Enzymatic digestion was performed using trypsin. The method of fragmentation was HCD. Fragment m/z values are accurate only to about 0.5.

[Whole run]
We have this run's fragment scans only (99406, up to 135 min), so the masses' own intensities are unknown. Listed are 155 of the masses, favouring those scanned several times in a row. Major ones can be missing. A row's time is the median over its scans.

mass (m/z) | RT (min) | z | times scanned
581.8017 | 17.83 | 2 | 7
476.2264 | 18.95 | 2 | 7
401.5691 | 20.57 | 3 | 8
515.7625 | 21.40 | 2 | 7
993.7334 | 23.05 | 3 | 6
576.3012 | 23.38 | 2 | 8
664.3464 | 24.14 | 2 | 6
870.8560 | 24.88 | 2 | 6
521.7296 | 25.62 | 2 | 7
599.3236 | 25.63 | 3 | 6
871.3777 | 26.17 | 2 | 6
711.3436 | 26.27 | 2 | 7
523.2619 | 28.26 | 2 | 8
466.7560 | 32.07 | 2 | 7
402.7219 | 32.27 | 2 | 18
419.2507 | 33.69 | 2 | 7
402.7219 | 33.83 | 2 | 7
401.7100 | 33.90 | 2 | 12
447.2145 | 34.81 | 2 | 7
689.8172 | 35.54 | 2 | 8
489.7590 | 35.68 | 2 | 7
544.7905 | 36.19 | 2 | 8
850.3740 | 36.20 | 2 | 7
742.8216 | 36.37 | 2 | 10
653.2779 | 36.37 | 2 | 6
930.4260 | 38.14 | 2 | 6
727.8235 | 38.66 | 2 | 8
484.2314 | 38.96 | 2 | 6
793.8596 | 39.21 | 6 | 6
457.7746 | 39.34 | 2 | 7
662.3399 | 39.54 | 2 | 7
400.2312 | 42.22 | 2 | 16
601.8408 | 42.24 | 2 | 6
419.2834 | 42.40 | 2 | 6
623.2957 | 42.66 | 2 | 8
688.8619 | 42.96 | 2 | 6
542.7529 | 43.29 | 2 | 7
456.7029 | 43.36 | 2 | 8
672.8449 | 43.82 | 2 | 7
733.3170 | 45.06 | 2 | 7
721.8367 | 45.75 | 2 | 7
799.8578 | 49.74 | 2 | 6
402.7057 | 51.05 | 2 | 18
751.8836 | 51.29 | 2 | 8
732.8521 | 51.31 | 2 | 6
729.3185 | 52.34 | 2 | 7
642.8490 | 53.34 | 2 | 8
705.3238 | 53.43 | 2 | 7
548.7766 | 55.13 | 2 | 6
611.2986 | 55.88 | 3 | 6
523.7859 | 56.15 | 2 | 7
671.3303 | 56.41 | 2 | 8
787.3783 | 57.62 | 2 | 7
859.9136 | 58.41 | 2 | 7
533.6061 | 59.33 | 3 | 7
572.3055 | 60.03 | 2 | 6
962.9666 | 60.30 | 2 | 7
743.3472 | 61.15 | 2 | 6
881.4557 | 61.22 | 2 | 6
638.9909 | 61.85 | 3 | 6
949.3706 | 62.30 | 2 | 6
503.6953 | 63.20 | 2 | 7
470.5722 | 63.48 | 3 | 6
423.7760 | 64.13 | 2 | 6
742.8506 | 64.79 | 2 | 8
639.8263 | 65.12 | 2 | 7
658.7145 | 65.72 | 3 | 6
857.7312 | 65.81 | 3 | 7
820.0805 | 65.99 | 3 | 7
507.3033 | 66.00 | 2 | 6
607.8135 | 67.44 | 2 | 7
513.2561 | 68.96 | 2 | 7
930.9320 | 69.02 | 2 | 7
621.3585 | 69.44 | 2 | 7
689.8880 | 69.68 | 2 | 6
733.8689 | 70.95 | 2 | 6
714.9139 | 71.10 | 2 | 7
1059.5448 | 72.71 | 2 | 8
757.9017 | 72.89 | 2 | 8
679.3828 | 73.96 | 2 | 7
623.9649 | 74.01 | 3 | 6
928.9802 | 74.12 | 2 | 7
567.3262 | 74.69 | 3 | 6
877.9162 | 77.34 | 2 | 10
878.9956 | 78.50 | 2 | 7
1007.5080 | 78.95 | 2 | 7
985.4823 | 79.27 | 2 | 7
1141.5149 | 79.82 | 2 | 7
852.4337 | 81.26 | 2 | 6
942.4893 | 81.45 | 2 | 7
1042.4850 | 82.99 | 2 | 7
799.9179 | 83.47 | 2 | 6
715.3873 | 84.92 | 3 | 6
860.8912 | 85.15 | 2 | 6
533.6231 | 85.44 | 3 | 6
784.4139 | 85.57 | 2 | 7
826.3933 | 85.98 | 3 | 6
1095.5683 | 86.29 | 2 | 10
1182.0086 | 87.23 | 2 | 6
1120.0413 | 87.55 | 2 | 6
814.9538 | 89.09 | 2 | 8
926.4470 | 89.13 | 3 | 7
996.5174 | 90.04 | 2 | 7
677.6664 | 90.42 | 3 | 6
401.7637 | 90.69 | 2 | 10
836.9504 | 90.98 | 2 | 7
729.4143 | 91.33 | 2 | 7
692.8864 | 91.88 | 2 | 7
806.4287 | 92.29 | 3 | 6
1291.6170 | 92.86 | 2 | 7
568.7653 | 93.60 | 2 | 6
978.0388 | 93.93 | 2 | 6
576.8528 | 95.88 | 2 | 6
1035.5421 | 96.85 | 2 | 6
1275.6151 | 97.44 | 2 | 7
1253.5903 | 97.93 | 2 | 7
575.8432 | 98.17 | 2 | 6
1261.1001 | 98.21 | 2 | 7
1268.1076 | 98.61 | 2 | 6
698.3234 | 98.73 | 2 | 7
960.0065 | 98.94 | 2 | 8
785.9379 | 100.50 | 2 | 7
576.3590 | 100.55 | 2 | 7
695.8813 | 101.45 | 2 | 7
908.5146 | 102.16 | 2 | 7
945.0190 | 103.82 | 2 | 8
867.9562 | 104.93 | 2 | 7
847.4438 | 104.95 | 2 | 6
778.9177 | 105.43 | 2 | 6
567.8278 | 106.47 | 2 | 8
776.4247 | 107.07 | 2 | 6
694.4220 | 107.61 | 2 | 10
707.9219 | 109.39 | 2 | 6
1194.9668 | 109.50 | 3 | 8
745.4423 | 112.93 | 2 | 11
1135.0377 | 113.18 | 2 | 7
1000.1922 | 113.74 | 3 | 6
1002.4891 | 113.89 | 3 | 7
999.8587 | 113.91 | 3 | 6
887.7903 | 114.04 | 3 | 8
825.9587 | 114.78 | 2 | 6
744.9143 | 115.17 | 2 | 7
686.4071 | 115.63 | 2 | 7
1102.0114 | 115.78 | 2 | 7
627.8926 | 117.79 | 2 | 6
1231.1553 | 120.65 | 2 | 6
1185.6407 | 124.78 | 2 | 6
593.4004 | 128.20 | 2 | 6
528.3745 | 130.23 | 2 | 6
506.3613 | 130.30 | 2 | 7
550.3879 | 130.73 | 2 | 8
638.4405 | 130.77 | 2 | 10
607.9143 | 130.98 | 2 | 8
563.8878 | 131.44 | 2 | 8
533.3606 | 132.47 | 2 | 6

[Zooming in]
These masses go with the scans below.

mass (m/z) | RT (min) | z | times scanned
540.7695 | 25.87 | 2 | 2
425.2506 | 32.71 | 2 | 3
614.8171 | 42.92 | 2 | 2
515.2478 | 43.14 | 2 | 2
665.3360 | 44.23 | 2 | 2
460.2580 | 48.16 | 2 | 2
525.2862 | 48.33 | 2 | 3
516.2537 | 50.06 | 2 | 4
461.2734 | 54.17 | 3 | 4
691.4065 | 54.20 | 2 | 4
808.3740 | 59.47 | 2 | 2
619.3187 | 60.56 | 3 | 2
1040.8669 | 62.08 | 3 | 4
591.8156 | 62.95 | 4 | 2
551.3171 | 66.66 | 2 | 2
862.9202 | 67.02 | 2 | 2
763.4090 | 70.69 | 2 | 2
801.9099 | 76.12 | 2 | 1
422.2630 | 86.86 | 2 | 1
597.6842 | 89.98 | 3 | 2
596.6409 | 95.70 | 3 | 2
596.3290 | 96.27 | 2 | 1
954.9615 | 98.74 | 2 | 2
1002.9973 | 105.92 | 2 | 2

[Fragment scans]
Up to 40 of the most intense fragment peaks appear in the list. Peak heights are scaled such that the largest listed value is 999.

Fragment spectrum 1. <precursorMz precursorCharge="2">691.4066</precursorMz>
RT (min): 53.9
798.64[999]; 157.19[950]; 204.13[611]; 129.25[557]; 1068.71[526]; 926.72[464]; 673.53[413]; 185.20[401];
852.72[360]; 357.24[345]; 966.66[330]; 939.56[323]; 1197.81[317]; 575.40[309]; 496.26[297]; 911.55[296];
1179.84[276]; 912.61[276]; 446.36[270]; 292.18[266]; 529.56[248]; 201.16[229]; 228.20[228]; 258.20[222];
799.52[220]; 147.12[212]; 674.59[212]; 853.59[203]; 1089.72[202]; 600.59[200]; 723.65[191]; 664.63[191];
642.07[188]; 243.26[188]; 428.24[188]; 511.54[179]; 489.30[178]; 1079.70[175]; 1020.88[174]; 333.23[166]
Peak assignments: y1 at 147.12 | y2 at 204.13 | y5 at 529.56 | y8 at 798.64 | y9 at 926.72 | y13++ at 642.07 | b2 at 157.19 | b3 at 228.20 | b4 at 357.24 | b9 at 853.59 | b10 at 966.66 | b11 at 1079.70 | y5-H2O at 511.54 | a2 at 129.25 | y8 13C at 799.52
Putative peptide: VGAEVKPGDILVGK [almost certain, 99%]

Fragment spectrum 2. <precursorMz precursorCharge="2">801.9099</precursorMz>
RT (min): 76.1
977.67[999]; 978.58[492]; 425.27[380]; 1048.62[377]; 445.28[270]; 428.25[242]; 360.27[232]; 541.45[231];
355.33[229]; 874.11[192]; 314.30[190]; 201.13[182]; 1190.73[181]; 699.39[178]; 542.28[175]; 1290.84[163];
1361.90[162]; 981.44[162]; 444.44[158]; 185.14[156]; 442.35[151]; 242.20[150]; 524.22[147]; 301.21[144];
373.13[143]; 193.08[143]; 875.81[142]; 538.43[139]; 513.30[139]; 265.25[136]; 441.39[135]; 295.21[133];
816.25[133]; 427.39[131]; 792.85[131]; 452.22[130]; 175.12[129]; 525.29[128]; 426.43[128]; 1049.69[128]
Peak assignments: y1 at 175.12 | y4 at 524.22 | y9 at 977.67 | y10 at 1048.62 | y12 at 1290.84 | y13 at 1361.90 | b2 at 242.20 | b4 at 442.35 | b3-H2O at 295.21 | b4-NH3 at 425.27 | b5-NH3 at 538.43 | parent-H2O++ at 792.85 | b4-NH3 13C at 426.43 | y9 13C at 978.58 | y10 13C at 1049.69
Putative peptide: QIAELAPGDLAGYER [almost certain, 99%]

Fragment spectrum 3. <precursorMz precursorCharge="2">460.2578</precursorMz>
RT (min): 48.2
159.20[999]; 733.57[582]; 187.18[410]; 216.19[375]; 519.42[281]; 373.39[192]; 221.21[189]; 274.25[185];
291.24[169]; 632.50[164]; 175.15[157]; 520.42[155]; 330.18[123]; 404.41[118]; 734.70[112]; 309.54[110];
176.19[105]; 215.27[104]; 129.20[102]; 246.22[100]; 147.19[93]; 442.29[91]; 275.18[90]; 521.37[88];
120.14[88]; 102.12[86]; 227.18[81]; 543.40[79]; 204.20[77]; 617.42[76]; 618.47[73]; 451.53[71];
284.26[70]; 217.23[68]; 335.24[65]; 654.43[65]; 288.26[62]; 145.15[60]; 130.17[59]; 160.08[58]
Peak assignments: y1 at 147.19 | y2 at 204.20 | y3 at 291.24 | y4 at 404.41 | y5 at 519.42 | y6 at 632.50 | y7 at 733.57 | b2 at 187.18 | b3 at 288.26 | y1-H2O at 129.20 | y3-NH3 at 274.25 | a2 at 159.20 | a4 at 373.39 | parent-H2O++ at 451.53 | y7 13C at 734.70
Putative peptide: SVTIDLSGK [almost certain, 99%]

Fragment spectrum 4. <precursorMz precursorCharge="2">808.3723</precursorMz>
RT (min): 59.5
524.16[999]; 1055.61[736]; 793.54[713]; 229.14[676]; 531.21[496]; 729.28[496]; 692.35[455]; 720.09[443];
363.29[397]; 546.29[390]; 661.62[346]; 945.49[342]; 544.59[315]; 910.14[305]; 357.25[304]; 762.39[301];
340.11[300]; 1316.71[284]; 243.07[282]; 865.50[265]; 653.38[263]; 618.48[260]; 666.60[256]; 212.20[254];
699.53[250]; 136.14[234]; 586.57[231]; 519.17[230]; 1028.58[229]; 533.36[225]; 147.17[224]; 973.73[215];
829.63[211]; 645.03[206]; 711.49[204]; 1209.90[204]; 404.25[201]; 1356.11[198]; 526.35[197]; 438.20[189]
Peak assignments: y6 at 692.35 | y7 at 793.54 | y9 at 1055.61 | y12 at 1316.71 | b2 at 229.14 | b4 at 357.25 | b2-NH3 at 212.20 | b4-NH3 at 340.11 | a6 at 533.36 | Imm-Y at 136.14
Putative peptide: NNAGGFVYTVSDESR [highly likely, 90%]

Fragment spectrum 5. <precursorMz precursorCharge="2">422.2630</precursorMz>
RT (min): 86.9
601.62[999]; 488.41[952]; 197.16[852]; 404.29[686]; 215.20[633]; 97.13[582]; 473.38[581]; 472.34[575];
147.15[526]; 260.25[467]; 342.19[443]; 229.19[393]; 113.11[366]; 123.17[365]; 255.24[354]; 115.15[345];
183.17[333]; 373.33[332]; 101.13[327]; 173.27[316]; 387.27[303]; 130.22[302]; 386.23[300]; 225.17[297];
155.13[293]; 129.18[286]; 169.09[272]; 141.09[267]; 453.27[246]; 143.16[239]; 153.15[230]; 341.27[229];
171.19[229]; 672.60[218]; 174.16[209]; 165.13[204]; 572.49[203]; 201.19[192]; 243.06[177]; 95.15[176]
Peak assignments: y1 at 147.15 | y2 at 260.25 | y3 at 373.33 | y4 at 488.41 | y5 at 601.62 | b2 at 243.06 | y1-H2O at 129.18 | b2-H2O at 225.17 | b4-H2O at 453.27 | a2 at 215.20
Putative peptide: ELLDLLK [highly likely, 90%]; alternatively ELLDILK [less likely, 5%]
I/L variants: identical fragment masses.

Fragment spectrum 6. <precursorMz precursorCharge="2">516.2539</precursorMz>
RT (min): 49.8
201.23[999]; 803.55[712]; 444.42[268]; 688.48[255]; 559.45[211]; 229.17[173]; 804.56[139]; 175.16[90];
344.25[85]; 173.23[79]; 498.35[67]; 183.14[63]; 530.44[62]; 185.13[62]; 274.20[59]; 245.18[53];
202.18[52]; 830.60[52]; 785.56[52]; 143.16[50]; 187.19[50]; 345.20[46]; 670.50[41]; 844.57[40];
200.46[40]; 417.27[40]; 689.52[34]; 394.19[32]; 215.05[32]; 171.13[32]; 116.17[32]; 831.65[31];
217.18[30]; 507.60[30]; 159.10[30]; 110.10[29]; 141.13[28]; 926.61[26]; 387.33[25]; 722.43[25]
Peak assignments: y1 at 175.16 | y2 at 274.20 | y3 at 387.33 | y4 at 444.42 | y5 at 559.45 | y6 at 688.48 | y7 at 803.55 | b2 at 229.17 | b3 at 344.25 | y6-H2O at 670.50 | y7-H2O at 785.56 | a2 at 201.23 | y6 13C at 689.52 | y7 13C at 804.56
Putative peptide: DLDEDGIVR [almost certain, 99%]

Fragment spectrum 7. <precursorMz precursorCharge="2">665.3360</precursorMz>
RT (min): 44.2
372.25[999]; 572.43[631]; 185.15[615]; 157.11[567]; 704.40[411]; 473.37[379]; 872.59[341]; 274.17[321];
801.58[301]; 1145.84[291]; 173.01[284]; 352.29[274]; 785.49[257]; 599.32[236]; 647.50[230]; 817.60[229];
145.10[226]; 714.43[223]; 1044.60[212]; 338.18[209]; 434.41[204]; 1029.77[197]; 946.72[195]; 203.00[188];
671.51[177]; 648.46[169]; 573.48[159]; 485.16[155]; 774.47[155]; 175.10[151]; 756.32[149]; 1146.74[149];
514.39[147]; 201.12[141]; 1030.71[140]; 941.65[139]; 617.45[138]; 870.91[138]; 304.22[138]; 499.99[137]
Peak assignments: y4 at 372.25 | y6 at 599.32 | y7 at 714.43 | y8 at 801.58 | y9 at 872.59 | y11 at 1044.60 | y12 at 1145.84 | b2 at 185.15 | y2-NH3 at 201.12 | a2 at 157.11 | y5 or y10-H2O++ at 485.16 | y12 13C at 1146.74
Putative peptide: ALTGDASDNIPGAK [almost certain, 99%]

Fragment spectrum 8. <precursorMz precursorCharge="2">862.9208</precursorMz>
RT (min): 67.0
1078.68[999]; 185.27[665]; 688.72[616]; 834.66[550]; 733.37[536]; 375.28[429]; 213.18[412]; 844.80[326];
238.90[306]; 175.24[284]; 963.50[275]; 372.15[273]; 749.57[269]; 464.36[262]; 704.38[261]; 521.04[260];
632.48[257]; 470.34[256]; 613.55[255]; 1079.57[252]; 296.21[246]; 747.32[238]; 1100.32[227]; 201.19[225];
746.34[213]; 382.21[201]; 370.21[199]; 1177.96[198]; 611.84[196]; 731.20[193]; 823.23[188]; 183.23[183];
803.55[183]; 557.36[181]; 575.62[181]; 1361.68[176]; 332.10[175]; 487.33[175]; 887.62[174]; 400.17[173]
Peak assignments: y1 at 175.24 | y5 at 575.62 | y6 at 632.48 | y7 at 733.37 | y8 at 834.66 | y9 at 963.50 | y10 at 1078.68 | y13++ at 688.72 | y14++ at 746.34 | y4-H2O at 470.34 | y5-H2O at 557.36 | b3-H2O at 332.10 | y10 13C at 1079.57
Putative peptide: FSDPTVDETTGSVTLR [almost certain, 99%]

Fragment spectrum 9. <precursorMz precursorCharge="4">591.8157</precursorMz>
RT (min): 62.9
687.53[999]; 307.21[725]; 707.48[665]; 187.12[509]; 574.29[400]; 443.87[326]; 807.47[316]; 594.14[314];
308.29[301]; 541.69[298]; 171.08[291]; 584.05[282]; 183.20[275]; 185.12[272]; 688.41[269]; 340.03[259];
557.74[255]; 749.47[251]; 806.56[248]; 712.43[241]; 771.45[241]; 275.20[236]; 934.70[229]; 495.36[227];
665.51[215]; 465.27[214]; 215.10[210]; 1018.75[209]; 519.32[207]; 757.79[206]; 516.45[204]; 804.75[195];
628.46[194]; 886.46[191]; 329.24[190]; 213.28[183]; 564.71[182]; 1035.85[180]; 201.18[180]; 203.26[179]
Peak assignments: y2 at 275.20 | y6 at 687.53 | y8++ at 443.87 | y13++ at 665.51 | b2 at 213.28 | b4 at 465.27 | b5 at 594.14 | b6 at 707.48 | b7 at 806.56 | b8 at 934.70 | a2 at 185.12 | y8 or y17++ at 886.46 | y6 13C at 688.41
Putative peptide: LVHDELVQTLGGESAQPSLDKK [highly likely, 90%]

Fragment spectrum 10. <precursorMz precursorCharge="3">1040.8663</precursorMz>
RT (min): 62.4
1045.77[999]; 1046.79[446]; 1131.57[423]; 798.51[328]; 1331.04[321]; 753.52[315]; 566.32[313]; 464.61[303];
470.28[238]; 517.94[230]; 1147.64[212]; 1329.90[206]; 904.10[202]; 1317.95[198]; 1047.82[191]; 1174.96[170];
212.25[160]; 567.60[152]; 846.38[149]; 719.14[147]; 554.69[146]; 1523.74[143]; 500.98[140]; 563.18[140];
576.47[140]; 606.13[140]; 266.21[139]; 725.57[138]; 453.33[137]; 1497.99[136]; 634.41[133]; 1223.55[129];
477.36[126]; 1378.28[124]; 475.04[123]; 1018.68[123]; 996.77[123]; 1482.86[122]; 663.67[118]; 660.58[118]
Peak assignments: y11++ at 517.94 | y12 at 1131.57 | y12++ at 566.32 | y14 at 1329.90 | y16 at 1497.99 | b8 at 753.52 | b12 at 1147.64 | b5-H2O at 470.28
Putative peptide: SSQGQPPAPTPVPAPNPPAPTPPAPGPGQGTPR [about even, 60%]; alternatively something else [about even, 40%]

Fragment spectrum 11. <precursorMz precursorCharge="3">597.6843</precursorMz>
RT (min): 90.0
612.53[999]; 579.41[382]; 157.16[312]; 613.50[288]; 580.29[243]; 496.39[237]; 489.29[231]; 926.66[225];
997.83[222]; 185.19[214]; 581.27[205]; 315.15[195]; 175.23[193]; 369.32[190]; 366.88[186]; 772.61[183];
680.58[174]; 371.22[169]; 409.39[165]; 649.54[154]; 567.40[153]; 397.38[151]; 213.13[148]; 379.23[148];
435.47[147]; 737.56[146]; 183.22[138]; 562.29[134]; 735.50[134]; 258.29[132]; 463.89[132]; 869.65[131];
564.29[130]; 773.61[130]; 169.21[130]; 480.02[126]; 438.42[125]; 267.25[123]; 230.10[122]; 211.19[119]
Peak assignments: y1 at 175.23 | y4++ at 258.29 | y5 at 612.53 | y6 at 772.61 | y7 at 869.65 | y7++ at 435.47 | y8 at 926.66 | y8++ at 463.89 | y9 at 997.83 | b2 at 185.19 | b7 at 680.58 | b8++ at 397.38 | a2 or y1-H2O at 157.16 | y5 13C at 613.50
Putative peptide: AIPVTVVLAGPC(cam)PIVQR picked at isotope +1 [almost certain, 99%]

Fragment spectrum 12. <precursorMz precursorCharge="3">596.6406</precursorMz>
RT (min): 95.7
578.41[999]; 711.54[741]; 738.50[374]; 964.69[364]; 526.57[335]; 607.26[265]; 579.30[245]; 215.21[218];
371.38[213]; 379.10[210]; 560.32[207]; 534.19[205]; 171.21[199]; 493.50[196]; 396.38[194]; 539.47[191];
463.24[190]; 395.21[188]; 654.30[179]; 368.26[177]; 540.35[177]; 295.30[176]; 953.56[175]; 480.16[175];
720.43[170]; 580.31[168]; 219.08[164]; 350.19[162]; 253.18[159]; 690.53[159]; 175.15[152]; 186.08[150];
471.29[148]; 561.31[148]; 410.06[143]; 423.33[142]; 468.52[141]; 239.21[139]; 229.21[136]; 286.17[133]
Peak assignments: y1 at 175.15 | y5 at 654.30 | y6 at 711.54 | y8 at 953.56 | b3 at 286.17 | b7 at 738.50 | b9 at 964.69 | b10++ at 539.47 | y2-NH3 at 215.21 | y8-H2O++ at 468.52 | b7-H2O at 720.43
Putative peptide: ALTDHSLPEIGQFFGR [almost certain, 99%]

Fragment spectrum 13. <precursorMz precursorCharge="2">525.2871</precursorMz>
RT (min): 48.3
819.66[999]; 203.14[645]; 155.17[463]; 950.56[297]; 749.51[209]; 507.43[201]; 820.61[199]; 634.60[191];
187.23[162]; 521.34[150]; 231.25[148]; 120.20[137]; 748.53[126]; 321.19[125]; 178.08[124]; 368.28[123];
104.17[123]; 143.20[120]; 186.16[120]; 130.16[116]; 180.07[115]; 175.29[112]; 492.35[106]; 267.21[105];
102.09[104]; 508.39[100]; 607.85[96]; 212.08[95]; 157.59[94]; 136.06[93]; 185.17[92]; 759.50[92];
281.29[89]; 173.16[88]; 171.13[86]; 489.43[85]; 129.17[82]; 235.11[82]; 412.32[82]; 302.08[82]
Peak assignments: y3 at 321.19 | y5 at 521.34 | y6 at 634.60 | y7 at 748.53 | y8 at 819.66 | y9 at 950.56 | b2 at 231.25 | y1-H2O at 129.17 | y1-NH3 at 130.16 | a2 at 203.14 | Imm-M at 104.17 | y8 13C at 820.61
Putative peptide: VMANLSLSSK [almost certain, 99%]

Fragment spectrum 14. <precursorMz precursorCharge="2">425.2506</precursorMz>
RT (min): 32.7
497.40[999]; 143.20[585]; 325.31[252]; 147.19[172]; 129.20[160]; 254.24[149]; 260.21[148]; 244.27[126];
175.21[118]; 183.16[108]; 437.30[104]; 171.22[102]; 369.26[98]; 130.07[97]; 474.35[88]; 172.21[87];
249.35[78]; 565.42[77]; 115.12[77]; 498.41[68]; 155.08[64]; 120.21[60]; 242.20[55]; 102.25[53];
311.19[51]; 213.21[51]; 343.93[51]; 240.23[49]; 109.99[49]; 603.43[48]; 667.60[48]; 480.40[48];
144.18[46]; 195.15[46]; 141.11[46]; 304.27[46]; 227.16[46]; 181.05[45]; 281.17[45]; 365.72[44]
Peak assignments: y1 at 147.19 | y2 at 244.27 | y4 at 497.40 | y4++ at 249.35 | y6 at 667.60 | b2 at 183.16 | b3 at 240.23 | y1-H2O at 129.20 | y2-NH3 at 227.16 | y4-NH3 at 480.40 | a2 at 155.08 | y4 13C at 498.41
Putative peptide: (pyro)-QAGIPRPK [almost certain, 99%]

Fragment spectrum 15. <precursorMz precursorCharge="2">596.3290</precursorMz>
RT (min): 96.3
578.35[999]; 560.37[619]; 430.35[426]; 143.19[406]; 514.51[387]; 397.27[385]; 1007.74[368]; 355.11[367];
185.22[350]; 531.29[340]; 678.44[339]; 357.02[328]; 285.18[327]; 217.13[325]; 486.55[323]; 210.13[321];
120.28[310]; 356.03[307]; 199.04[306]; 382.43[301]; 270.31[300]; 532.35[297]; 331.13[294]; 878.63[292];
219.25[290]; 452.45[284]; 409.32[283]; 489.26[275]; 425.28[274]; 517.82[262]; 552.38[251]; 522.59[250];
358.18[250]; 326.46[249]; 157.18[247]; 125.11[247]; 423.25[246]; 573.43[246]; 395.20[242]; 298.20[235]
Peak assignments: y4 at 531.29 | y5 at 678.44 | y7 at 878.63 | y8 at 1007.74 | b2 at 185.22 | b5 at 514.51 | a2 or y1-H2O at 157.18 | Imm-F at 120.28
Putative peptide: LAESLFWIGR [about even, 40%]; alternatively something else [about even, 60%]

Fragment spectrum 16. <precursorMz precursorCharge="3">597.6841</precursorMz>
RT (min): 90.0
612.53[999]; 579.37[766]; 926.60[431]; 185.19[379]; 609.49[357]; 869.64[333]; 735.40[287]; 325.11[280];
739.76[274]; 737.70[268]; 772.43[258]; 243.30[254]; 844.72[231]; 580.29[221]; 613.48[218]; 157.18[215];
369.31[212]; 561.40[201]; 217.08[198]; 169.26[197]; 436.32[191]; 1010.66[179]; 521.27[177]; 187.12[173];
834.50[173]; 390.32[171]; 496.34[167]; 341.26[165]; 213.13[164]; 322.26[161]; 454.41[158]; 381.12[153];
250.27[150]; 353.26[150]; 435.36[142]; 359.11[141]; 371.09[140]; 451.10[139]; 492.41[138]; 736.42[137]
Peak assignments: y5 at 612.53 | y6 at 772.43 | y7 at 869.64 | y7++ at 435.36 | y8 at 926.60 | b2 at 185.19 | a5 at 454.41 | a2 or y1-H2O at 157.18 | y5 13C at 613.48
Putative peptide: AIPVTVVLAGPC(cam)PIVQR picked at isotope +1 [highly likely, 90%]

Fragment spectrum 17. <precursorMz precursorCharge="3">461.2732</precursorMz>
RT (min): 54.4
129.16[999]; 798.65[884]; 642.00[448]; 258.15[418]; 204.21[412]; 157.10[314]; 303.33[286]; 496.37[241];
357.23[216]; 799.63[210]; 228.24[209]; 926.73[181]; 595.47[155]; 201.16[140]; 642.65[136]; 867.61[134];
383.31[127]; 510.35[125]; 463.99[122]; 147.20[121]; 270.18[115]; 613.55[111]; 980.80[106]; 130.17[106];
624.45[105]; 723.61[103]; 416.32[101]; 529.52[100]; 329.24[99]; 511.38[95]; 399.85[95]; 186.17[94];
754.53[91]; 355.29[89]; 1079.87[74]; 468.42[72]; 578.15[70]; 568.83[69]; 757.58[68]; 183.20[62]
Same neutral mass as scan 1, in a different charge state and at about the same time. Shared peaks include that scan's b4, b11, y1, y2, y5, y8, y9 and y13++.
Peak assignments: y1 at 147.20 | y2 at 204.21 | y3 at 303.33 | y4 at 416.32 | y5 at 529.52 | y8 at 798.65 | y8++ at 399.85 | y9 at 926.73 | y9++ at 463.99 | y11++ at 578.15 | y12++ at 613.55 | y13++ at 642.00 | b2 at 157.10 | b3 at 228.24 | b4 at 357.23 | b11 at 1079.87 | y2-H2O at 186.17 | y11-H2O++ at 568.83 | a4 at 329.24 | a2 or y1-H2O at 129.16 | y8 13C at 799.63
Putative peptide: VGAEVKPGDILVGK [almost certain, 99%]

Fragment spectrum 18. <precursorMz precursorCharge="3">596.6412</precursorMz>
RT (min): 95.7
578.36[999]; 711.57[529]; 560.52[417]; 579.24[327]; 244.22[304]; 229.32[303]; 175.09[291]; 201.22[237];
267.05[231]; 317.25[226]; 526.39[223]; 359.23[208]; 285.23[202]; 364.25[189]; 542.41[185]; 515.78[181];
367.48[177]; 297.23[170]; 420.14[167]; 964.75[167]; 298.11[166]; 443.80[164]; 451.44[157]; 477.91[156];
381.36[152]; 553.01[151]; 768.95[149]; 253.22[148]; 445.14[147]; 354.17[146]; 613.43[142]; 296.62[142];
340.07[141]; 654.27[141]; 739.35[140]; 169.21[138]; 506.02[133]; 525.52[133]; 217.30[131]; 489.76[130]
Same precursor as scan 12 and at about the same time. Recurring here: scan 12's b9, y1, y5 and y6.
Peak assignments: y1 at 175.09 | y4 at 526.39 | y5 at 654.27 | y6 at 711.57 | b9 at 964.75
Putative peptide: ALTDHSLPEIGQFFGR [highly likely, 90%]

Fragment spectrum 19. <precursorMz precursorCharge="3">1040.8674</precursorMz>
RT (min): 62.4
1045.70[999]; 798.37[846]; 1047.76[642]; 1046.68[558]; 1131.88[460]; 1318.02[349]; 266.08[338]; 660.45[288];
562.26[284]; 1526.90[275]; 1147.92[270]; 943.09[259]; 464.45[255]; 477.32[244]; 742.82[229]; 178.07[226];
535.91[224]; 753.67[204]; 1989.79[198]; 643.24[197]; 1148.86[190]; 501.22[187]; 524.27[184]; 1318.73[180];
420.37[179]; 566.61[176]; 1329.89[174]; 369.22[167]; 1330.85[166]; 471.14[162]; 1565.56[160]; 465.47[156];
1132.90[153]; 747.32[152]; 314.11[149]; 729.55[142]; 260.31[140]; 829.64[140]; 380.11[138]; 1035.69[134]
Peak assignments: y12 at 1131.88 | y12++ at 566.61 | y14 at 1329.89 | y17++ at 798.37 | b8 at 753.67 | b12 at 1147.92 | b16 at 1526.90 | y12 13C at 1132.90 | b12 13C at 1148.86 | y14 13C at 1330.85
Putative peptide: SSQGQPPAPTPVPAPNPPAPTPPAPGPGQGTPR [about even, 60%]; alternatively something else [about even, 40%]

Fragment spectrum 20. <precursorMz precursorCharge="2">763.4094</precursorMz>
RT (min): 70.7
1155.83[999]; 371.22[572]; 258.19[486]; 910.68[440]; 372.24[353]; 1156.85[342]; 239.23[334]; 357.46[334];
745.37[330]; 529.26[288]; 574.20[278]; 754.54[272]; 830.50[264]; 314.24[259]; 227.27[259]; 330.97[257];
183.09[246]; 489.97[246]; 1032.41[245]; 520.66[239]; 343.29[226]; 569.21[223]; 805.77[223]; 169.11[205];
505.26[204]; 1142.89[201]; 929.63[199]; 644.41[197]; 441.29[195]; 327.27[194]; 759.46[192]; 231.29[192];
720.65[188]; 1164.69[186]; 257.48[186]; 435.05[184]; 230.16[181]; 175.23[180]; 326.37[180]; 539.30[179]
Peak assignments: y6 at 644.41 | y7 at 759.46 | y8 at 830.50 | y9 at 929.63 | y11 at 1155.83 | b2 at 258.19 | b3 at 371.22 | a2 at 230.16 | a3 at 343.29 | parent-H2O++ at 754.54 | y11 13C at 1156.85
Putative peptide: QEIPEVAN(deam)GIVEVK [more likely than not, 80%]; alternatively something else [less likely, 20%]

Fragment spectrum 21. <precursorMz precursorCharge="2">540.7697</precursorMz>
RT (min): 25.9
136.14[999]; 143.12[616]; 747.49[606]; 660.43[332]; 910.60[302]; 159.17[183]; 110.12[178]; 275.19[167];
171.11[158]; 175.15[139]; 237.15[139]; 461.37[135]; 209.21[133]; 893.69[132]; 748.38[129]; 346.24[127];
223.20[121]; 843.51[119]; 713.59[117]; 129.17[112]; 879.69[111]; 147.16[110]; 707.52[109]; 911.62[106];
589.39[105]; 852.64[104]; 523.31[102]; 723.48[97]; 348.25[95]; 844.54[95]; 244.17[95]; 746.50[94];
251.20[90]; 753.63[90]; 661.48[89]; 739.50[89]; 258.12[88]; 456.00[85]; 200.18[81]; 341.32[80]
Peak assignments: y1 at 147.16 | y2 at 275.19 | y3 at 346.24 | y4 at 461.37 | y5 at 589.39 | y6 at 660.43 | y7 at 747.49 | y8 at 910.60 | y8++ at 456.00 | b2 at 171.11 | y1-H2O at 129.17 | a2 at 143.12 | Imm-Y at 136.14 | y6 13C at 661.48 | y7 13C at 748.38 | y8 13C at 911.62
Putative peptide: GIYSAQDAQK [almost certain, 99%]

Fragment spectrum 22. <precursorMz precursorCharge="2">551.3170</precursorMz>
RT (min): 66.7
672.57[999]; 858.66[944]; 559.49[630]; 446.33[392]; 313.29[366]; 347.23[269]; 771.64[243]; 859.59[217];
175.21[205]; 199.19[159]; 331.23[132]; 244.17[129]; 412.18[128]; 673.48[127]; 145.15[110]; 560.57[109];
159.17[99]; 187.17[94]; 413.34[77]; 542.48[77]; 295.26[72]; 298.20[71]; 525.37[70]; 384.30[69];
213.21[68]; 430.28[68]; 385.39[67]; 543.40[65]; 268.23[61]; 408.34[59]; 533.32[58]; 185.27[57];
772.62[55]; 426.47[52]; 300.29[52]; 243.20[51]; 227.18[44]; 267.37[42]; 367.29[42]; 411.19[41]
Peak assignments: y1 at 175.21 | y3 at 347.23 | y4 at 446.33 | y5 at 559.49 | y6 at 672.57 | y7 at 771.64 | y8 at 858.66 | b2 at 145.15 | b3 at 244.17 | b4 at 331.23 | b5 at 430.28 | b6 at 543.40 | b3-NH3 at 227.18 | b4-H2O at 313.29 | b5-H2O at 412.18 | b6-H2O at 525.37 | y5 13C at 560.57 | y6 13C at 673.48 | y7 13C at 772.62 | y8 13C at 859.59
Putative peptide: SGVSVLLVGDR [almost certain, 99%]

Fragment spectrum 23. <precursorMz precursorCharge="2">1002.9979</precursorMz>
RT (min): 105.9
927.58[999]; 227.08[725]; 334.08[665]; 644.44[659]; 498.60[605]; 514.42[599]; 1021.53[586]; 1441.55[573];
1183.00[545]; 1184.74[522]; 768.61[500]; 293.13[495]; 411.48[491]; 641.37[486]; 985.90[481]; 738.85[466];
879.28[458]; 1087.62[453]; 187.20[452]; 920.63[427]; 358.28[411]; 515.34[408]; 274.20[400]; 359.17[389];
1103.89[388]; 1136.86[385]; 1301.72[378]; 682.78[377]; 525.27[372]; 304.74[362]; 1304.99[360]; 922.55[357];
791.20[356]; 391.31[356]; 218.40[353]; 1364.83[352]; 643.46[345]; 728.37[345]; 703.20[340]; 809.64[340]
Peak assignments: y8 at 922.55 | y9 at 1021.53 | y10 at 1136.86 | y12 at 1364.83 | y12++ at 682.78 | b6 at 641.37
Putative peptide: DLPEVSDLDVINFSGQTR [highly likely, 90%]

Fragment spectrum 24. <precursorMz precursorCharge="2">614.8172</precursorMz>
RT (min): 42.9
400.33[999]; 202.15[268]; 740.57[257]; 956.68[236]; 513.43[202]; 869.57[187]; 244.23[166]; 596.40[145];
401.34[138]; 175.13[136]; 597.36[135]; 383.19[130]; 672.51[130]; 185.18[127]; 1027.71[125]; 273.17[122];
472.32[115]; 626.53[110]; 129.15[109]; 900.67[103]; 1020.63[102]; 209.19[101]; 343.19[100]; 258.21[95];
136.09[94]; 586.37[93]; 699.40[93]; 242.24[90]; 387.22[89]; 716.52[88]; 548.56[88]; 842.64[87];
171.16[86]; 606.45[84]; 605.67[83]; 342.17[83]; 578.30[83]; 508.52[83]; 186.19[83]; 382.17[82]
Peak assignments: y1 at 175.13 | y3 at 400.33 | y4 at 513.43 | y5 at 626.53 | y6 at 740.57 | y7 at 869.57 | y8 at 956.68 | y9 at 1027.71 | b2 at 202.15 | b3 at 273.17 | b7 at 716.52 | b2-NH3 at 185.18 | b4-H2O at 342.17 | b4-NH3 at 343.19 | b5-NH3 at 472.32 | b6-NH3 at 586.37 | b7-NH3 at 699.40 | y3 13C at 401.34
Putative peptide: SNASENLIPQR [almost certain, 99%]

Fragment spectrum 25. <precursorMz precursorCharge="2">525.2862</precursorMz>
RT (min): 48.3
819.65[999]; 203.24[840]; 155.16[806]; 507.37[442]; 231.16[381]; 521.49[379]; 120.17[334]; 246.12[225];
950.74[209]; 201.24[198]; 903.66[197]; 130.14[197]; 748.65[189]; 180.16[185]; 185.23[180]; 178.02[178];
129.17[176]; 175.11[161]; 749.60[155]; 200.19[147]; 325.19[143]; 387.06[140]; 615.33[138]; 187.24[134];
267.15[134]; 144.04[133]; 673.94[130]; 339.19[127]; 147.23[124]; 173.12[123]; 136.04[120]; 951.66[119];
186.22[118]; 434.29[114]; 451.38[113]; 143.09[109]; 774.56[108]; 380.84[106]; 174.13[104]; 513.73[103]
The same precursor as scan 13 and at about the same time. The peaks in common include scan 13's b2, y5, y7, y8 and y9.
Peak assignments: y1 at 147.23 | y4 at 434.29 | y5 at 521.49 | y7 at 748.65 | y8 at 819.65 | y9 at 950.74 | b2 at 231.16 | b9 at 903.66 | a2 at 203.24 | y9 13C at 951.66
Putative peptide: VMANLSLSSK [almost certain, 99%]

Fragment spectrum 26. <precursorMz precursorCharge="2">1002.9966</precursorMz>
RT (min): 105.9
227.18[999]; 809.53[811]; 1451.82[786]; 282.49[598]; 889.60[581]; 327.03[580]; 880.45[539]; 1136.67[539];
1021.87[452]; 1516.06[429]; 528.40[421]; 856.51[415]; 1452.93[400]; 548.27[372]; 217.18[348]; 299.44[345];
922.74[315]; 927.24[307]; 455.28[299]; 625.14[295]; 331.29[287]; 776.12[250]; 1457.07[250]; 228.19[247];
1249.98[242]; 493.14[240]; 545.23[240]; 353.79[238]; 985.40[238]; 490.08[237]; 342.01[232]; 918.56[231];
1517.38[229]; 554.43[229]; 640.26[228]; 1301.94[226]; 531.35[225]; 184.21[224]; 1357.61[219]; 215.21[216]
Same precursor as scan 23 and at about the same time. Recurring here: that scan's y8, y9 and y10.
Peak assignments: y5 at 548.27 | y7 at 809.53 | y8 at 922.74 | y9 at 1021.87 | y10 at 1136.67 | y11 at 1249.98 | y13 at 1451.82 | y14++ at 776.12 | b4 at 455.28 | b5 at 554.43 | y5-NH3 at 531.35 | y13 13C at 1452.93
Putative peptide: DLPEVSDLDVINFSGQTR [highly likely, 90%]

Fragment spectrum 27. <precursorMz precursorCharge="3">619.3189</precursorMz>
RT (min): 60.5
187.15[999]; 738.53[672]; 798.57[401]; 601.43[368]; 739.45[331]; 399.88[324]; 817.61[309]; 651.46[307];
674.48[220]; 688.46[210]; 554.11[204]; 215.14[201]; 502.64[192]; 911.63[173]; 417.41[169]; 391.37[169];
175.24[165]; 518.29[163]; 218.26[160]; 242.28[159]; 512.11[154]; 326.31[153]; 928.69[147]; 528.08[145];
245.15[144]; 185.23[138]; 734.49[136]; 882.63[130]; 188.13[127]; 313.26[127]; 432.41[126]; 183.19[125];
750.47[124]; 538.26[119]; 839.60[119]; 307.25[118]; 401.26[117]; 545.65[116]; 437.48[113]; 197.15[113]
Peak assignments: y5 at 518.29 | y7 at 688.46 | y8 at 817.61 | b3 at 417.41 | b5 at 651.46 | b5++ at 326.31 | b6 at 798.57 | b6++ at 399.88 | b7 at 911.63 | a2 at 242.28
Putative peptide: RIM(ox)YAM(ox)LQEGLASNVK [about even, 40%]; alternatively something else [about even, 60%]

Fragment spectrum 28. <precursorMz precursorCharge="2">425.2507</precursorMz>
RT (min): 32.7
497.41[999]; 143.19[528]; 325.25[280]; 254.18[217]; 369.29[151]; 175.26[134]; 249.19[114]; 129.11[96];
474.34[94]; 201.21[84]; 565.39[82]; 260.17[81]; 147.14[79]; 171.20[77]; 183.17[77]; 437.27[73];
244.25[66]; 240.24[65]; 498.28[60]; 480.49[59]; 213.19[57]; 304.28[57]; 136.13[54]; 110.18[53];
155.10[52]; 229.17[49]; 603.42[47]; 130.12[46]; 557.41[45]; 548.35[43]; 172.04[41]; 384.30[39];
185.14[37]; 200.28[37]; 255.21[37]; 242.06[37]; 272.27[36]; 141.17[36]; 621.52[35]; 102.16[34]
Same precursor as scan 14 and at about the same time. The peaks in common include scan 14's b2, b3, y1, y2, y4 and y4++.
Peak assignments: y1 at 147.14 | y2 at 244.25 | y4 at 497.41 | y4++ at 249.19 | b2 at 183.17 | b3 at 240.24 | y1-H2O at 129.11 | a2 at 155.10 | a4 at 325.25 | y4 13C at 498.28
Putative peptide: (pyro)-QAGIPRPK [almost certain, 99%]

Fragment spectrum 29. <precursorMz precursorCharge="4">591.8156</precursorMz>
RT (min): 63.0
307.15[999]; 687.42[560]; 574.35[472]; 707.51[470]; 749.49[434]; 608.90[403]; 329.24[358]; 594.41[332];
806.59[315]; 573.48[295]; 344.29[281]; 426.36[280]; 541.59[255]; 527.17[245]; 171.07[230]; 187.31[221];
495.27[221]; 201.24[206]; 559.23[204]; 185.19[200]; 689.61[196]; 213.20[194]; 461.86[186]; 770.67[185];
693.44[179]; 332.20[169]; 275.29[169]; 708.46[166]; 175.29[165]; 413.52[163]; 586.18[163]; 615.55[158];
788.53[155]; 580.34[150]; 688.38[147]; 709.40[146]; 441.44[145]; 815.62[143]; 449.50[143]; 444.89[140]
Same precursor as scan 9 and at about the same time. The peaks in common include that scan's b2, b5, b6, b7, y2 and y6.
Peak assignments: y2 at 275.29 | y6 at 687.42 | y6++ at 344.29 | y7 at 815.62 | y11++ at 580.34 | y12++ at 608.90 | b2 at 213.20 | b5 at 594.41 | b6 at 707.51 | b7 at 806.59 | b7-H2O at 788.53 | a2 at 185.19 | y6 13C at 688.38 | b6 13C at 708.46
Putative peptide: LVHDELVQTLGGESAQPSLDKK [highly likely, 90%]

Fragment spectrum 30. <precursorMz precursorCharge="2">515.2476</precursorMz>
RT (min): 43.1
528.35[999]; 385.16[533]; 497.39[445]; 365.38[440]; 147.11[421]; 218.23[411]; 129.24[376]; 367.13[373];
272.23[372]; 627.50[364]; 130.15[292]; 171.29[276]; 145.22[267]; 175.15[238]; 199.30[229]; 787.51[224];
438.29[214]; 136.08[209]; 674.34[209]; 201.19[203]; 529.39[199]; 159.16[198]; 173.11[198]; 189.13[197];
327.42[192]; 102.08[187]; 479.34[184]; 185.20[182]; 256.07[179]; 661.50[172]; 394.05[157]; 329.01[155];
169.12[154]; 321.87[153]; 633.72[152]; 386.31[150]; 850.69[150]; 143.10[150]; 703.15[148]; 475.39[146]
Peak assignments: y1 at 147.11 | y2 at 218.23 | y3 at 365.38 | y4 at 528.35 | y5 at 627.50 | y1-H2O at 129.24 | y2-NH3 at 201.19 | b2-H2O at 169.12 | b4-H2O at 385.16 | a1 at 102.08 | a2 at 159.16 | Imm-Y at 136.08 | b4-H2O 13C at 386.31 | y4 13C at 529.39
Putative peptide: EGDTVYFAK [almost certain, 99%]

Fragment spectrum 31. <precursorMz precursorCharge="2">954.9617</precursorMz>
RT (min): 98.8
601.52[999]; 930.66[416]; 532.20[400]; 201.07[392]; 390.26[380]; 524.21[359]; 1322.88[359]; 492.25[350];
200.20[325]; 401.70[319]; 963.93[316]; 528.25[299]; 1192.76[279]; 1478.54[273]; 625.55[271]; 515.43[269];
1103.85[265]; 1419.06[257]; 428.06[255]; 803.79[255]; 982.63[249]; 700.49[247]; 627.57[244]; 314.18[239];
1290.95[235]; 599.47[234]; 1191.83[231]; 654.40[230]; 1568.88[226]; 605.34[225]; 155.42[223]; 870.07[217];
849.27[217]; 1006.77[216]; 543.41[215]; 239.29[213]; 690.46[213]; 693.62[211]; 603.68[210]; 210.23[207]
Peak assignments: no assignments
Putative peptide: unknown

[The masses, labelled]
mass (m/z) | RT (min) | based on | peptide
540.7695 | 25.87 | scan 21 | GIYSAQDAQK
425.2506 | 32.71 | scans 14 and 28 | (pyro)-QAGIPRPK
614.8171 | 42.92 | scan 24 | SNASENLIPQR
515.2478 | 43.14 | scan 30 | EGDTVYFAK
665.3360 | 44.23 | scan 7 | ALTGDASDNIPGAK
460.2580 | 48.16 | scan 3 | SVTIDLSGK
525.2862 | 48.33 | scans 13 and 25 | VMANLSLSSK
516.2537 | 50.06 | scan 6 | DLDEDGIVR
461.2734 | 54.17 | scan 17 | VGAEVKPGDILVGK
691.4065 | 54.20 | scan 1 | VGAEVKPGDILVGK
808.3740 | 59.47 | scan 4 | NNAGGFVYTVSDESR
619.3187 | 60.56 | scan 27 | RIM(ox)YAM(ox)LQEGLASNVK (only a guess)
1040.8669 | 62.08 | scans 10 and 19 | SSQGQPPAPTPVPAPNPPAPTPPAPGPGQGTPR (uncertain)
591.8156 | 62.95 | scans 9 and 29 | LVHDELVQTLGGESAQPSLDKK
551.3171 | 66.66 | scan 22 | SGVSVLLVGDR
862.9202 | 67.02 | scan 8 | FSDPTVDETTGSVTLR
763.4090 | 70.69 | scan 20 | QEIPEVAN(deam)GIVEVK (uncertain)
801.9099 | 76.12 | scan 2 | QIAELAPGDLAGYER
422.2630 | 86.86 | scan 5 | ELLDLLK
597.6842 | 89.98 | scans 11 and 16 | AIPVTVVLAGPC(cam)PIVQR picked at isotope +1
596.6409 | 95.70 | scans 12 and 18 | ALTDHSLPEIGQFFGR
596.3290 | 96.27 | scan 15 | LAESLFWIGR (only a guess)
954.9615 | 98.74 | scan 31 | no label
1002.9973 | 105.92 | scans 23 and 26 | DLPEVSDLDVINFSGQTR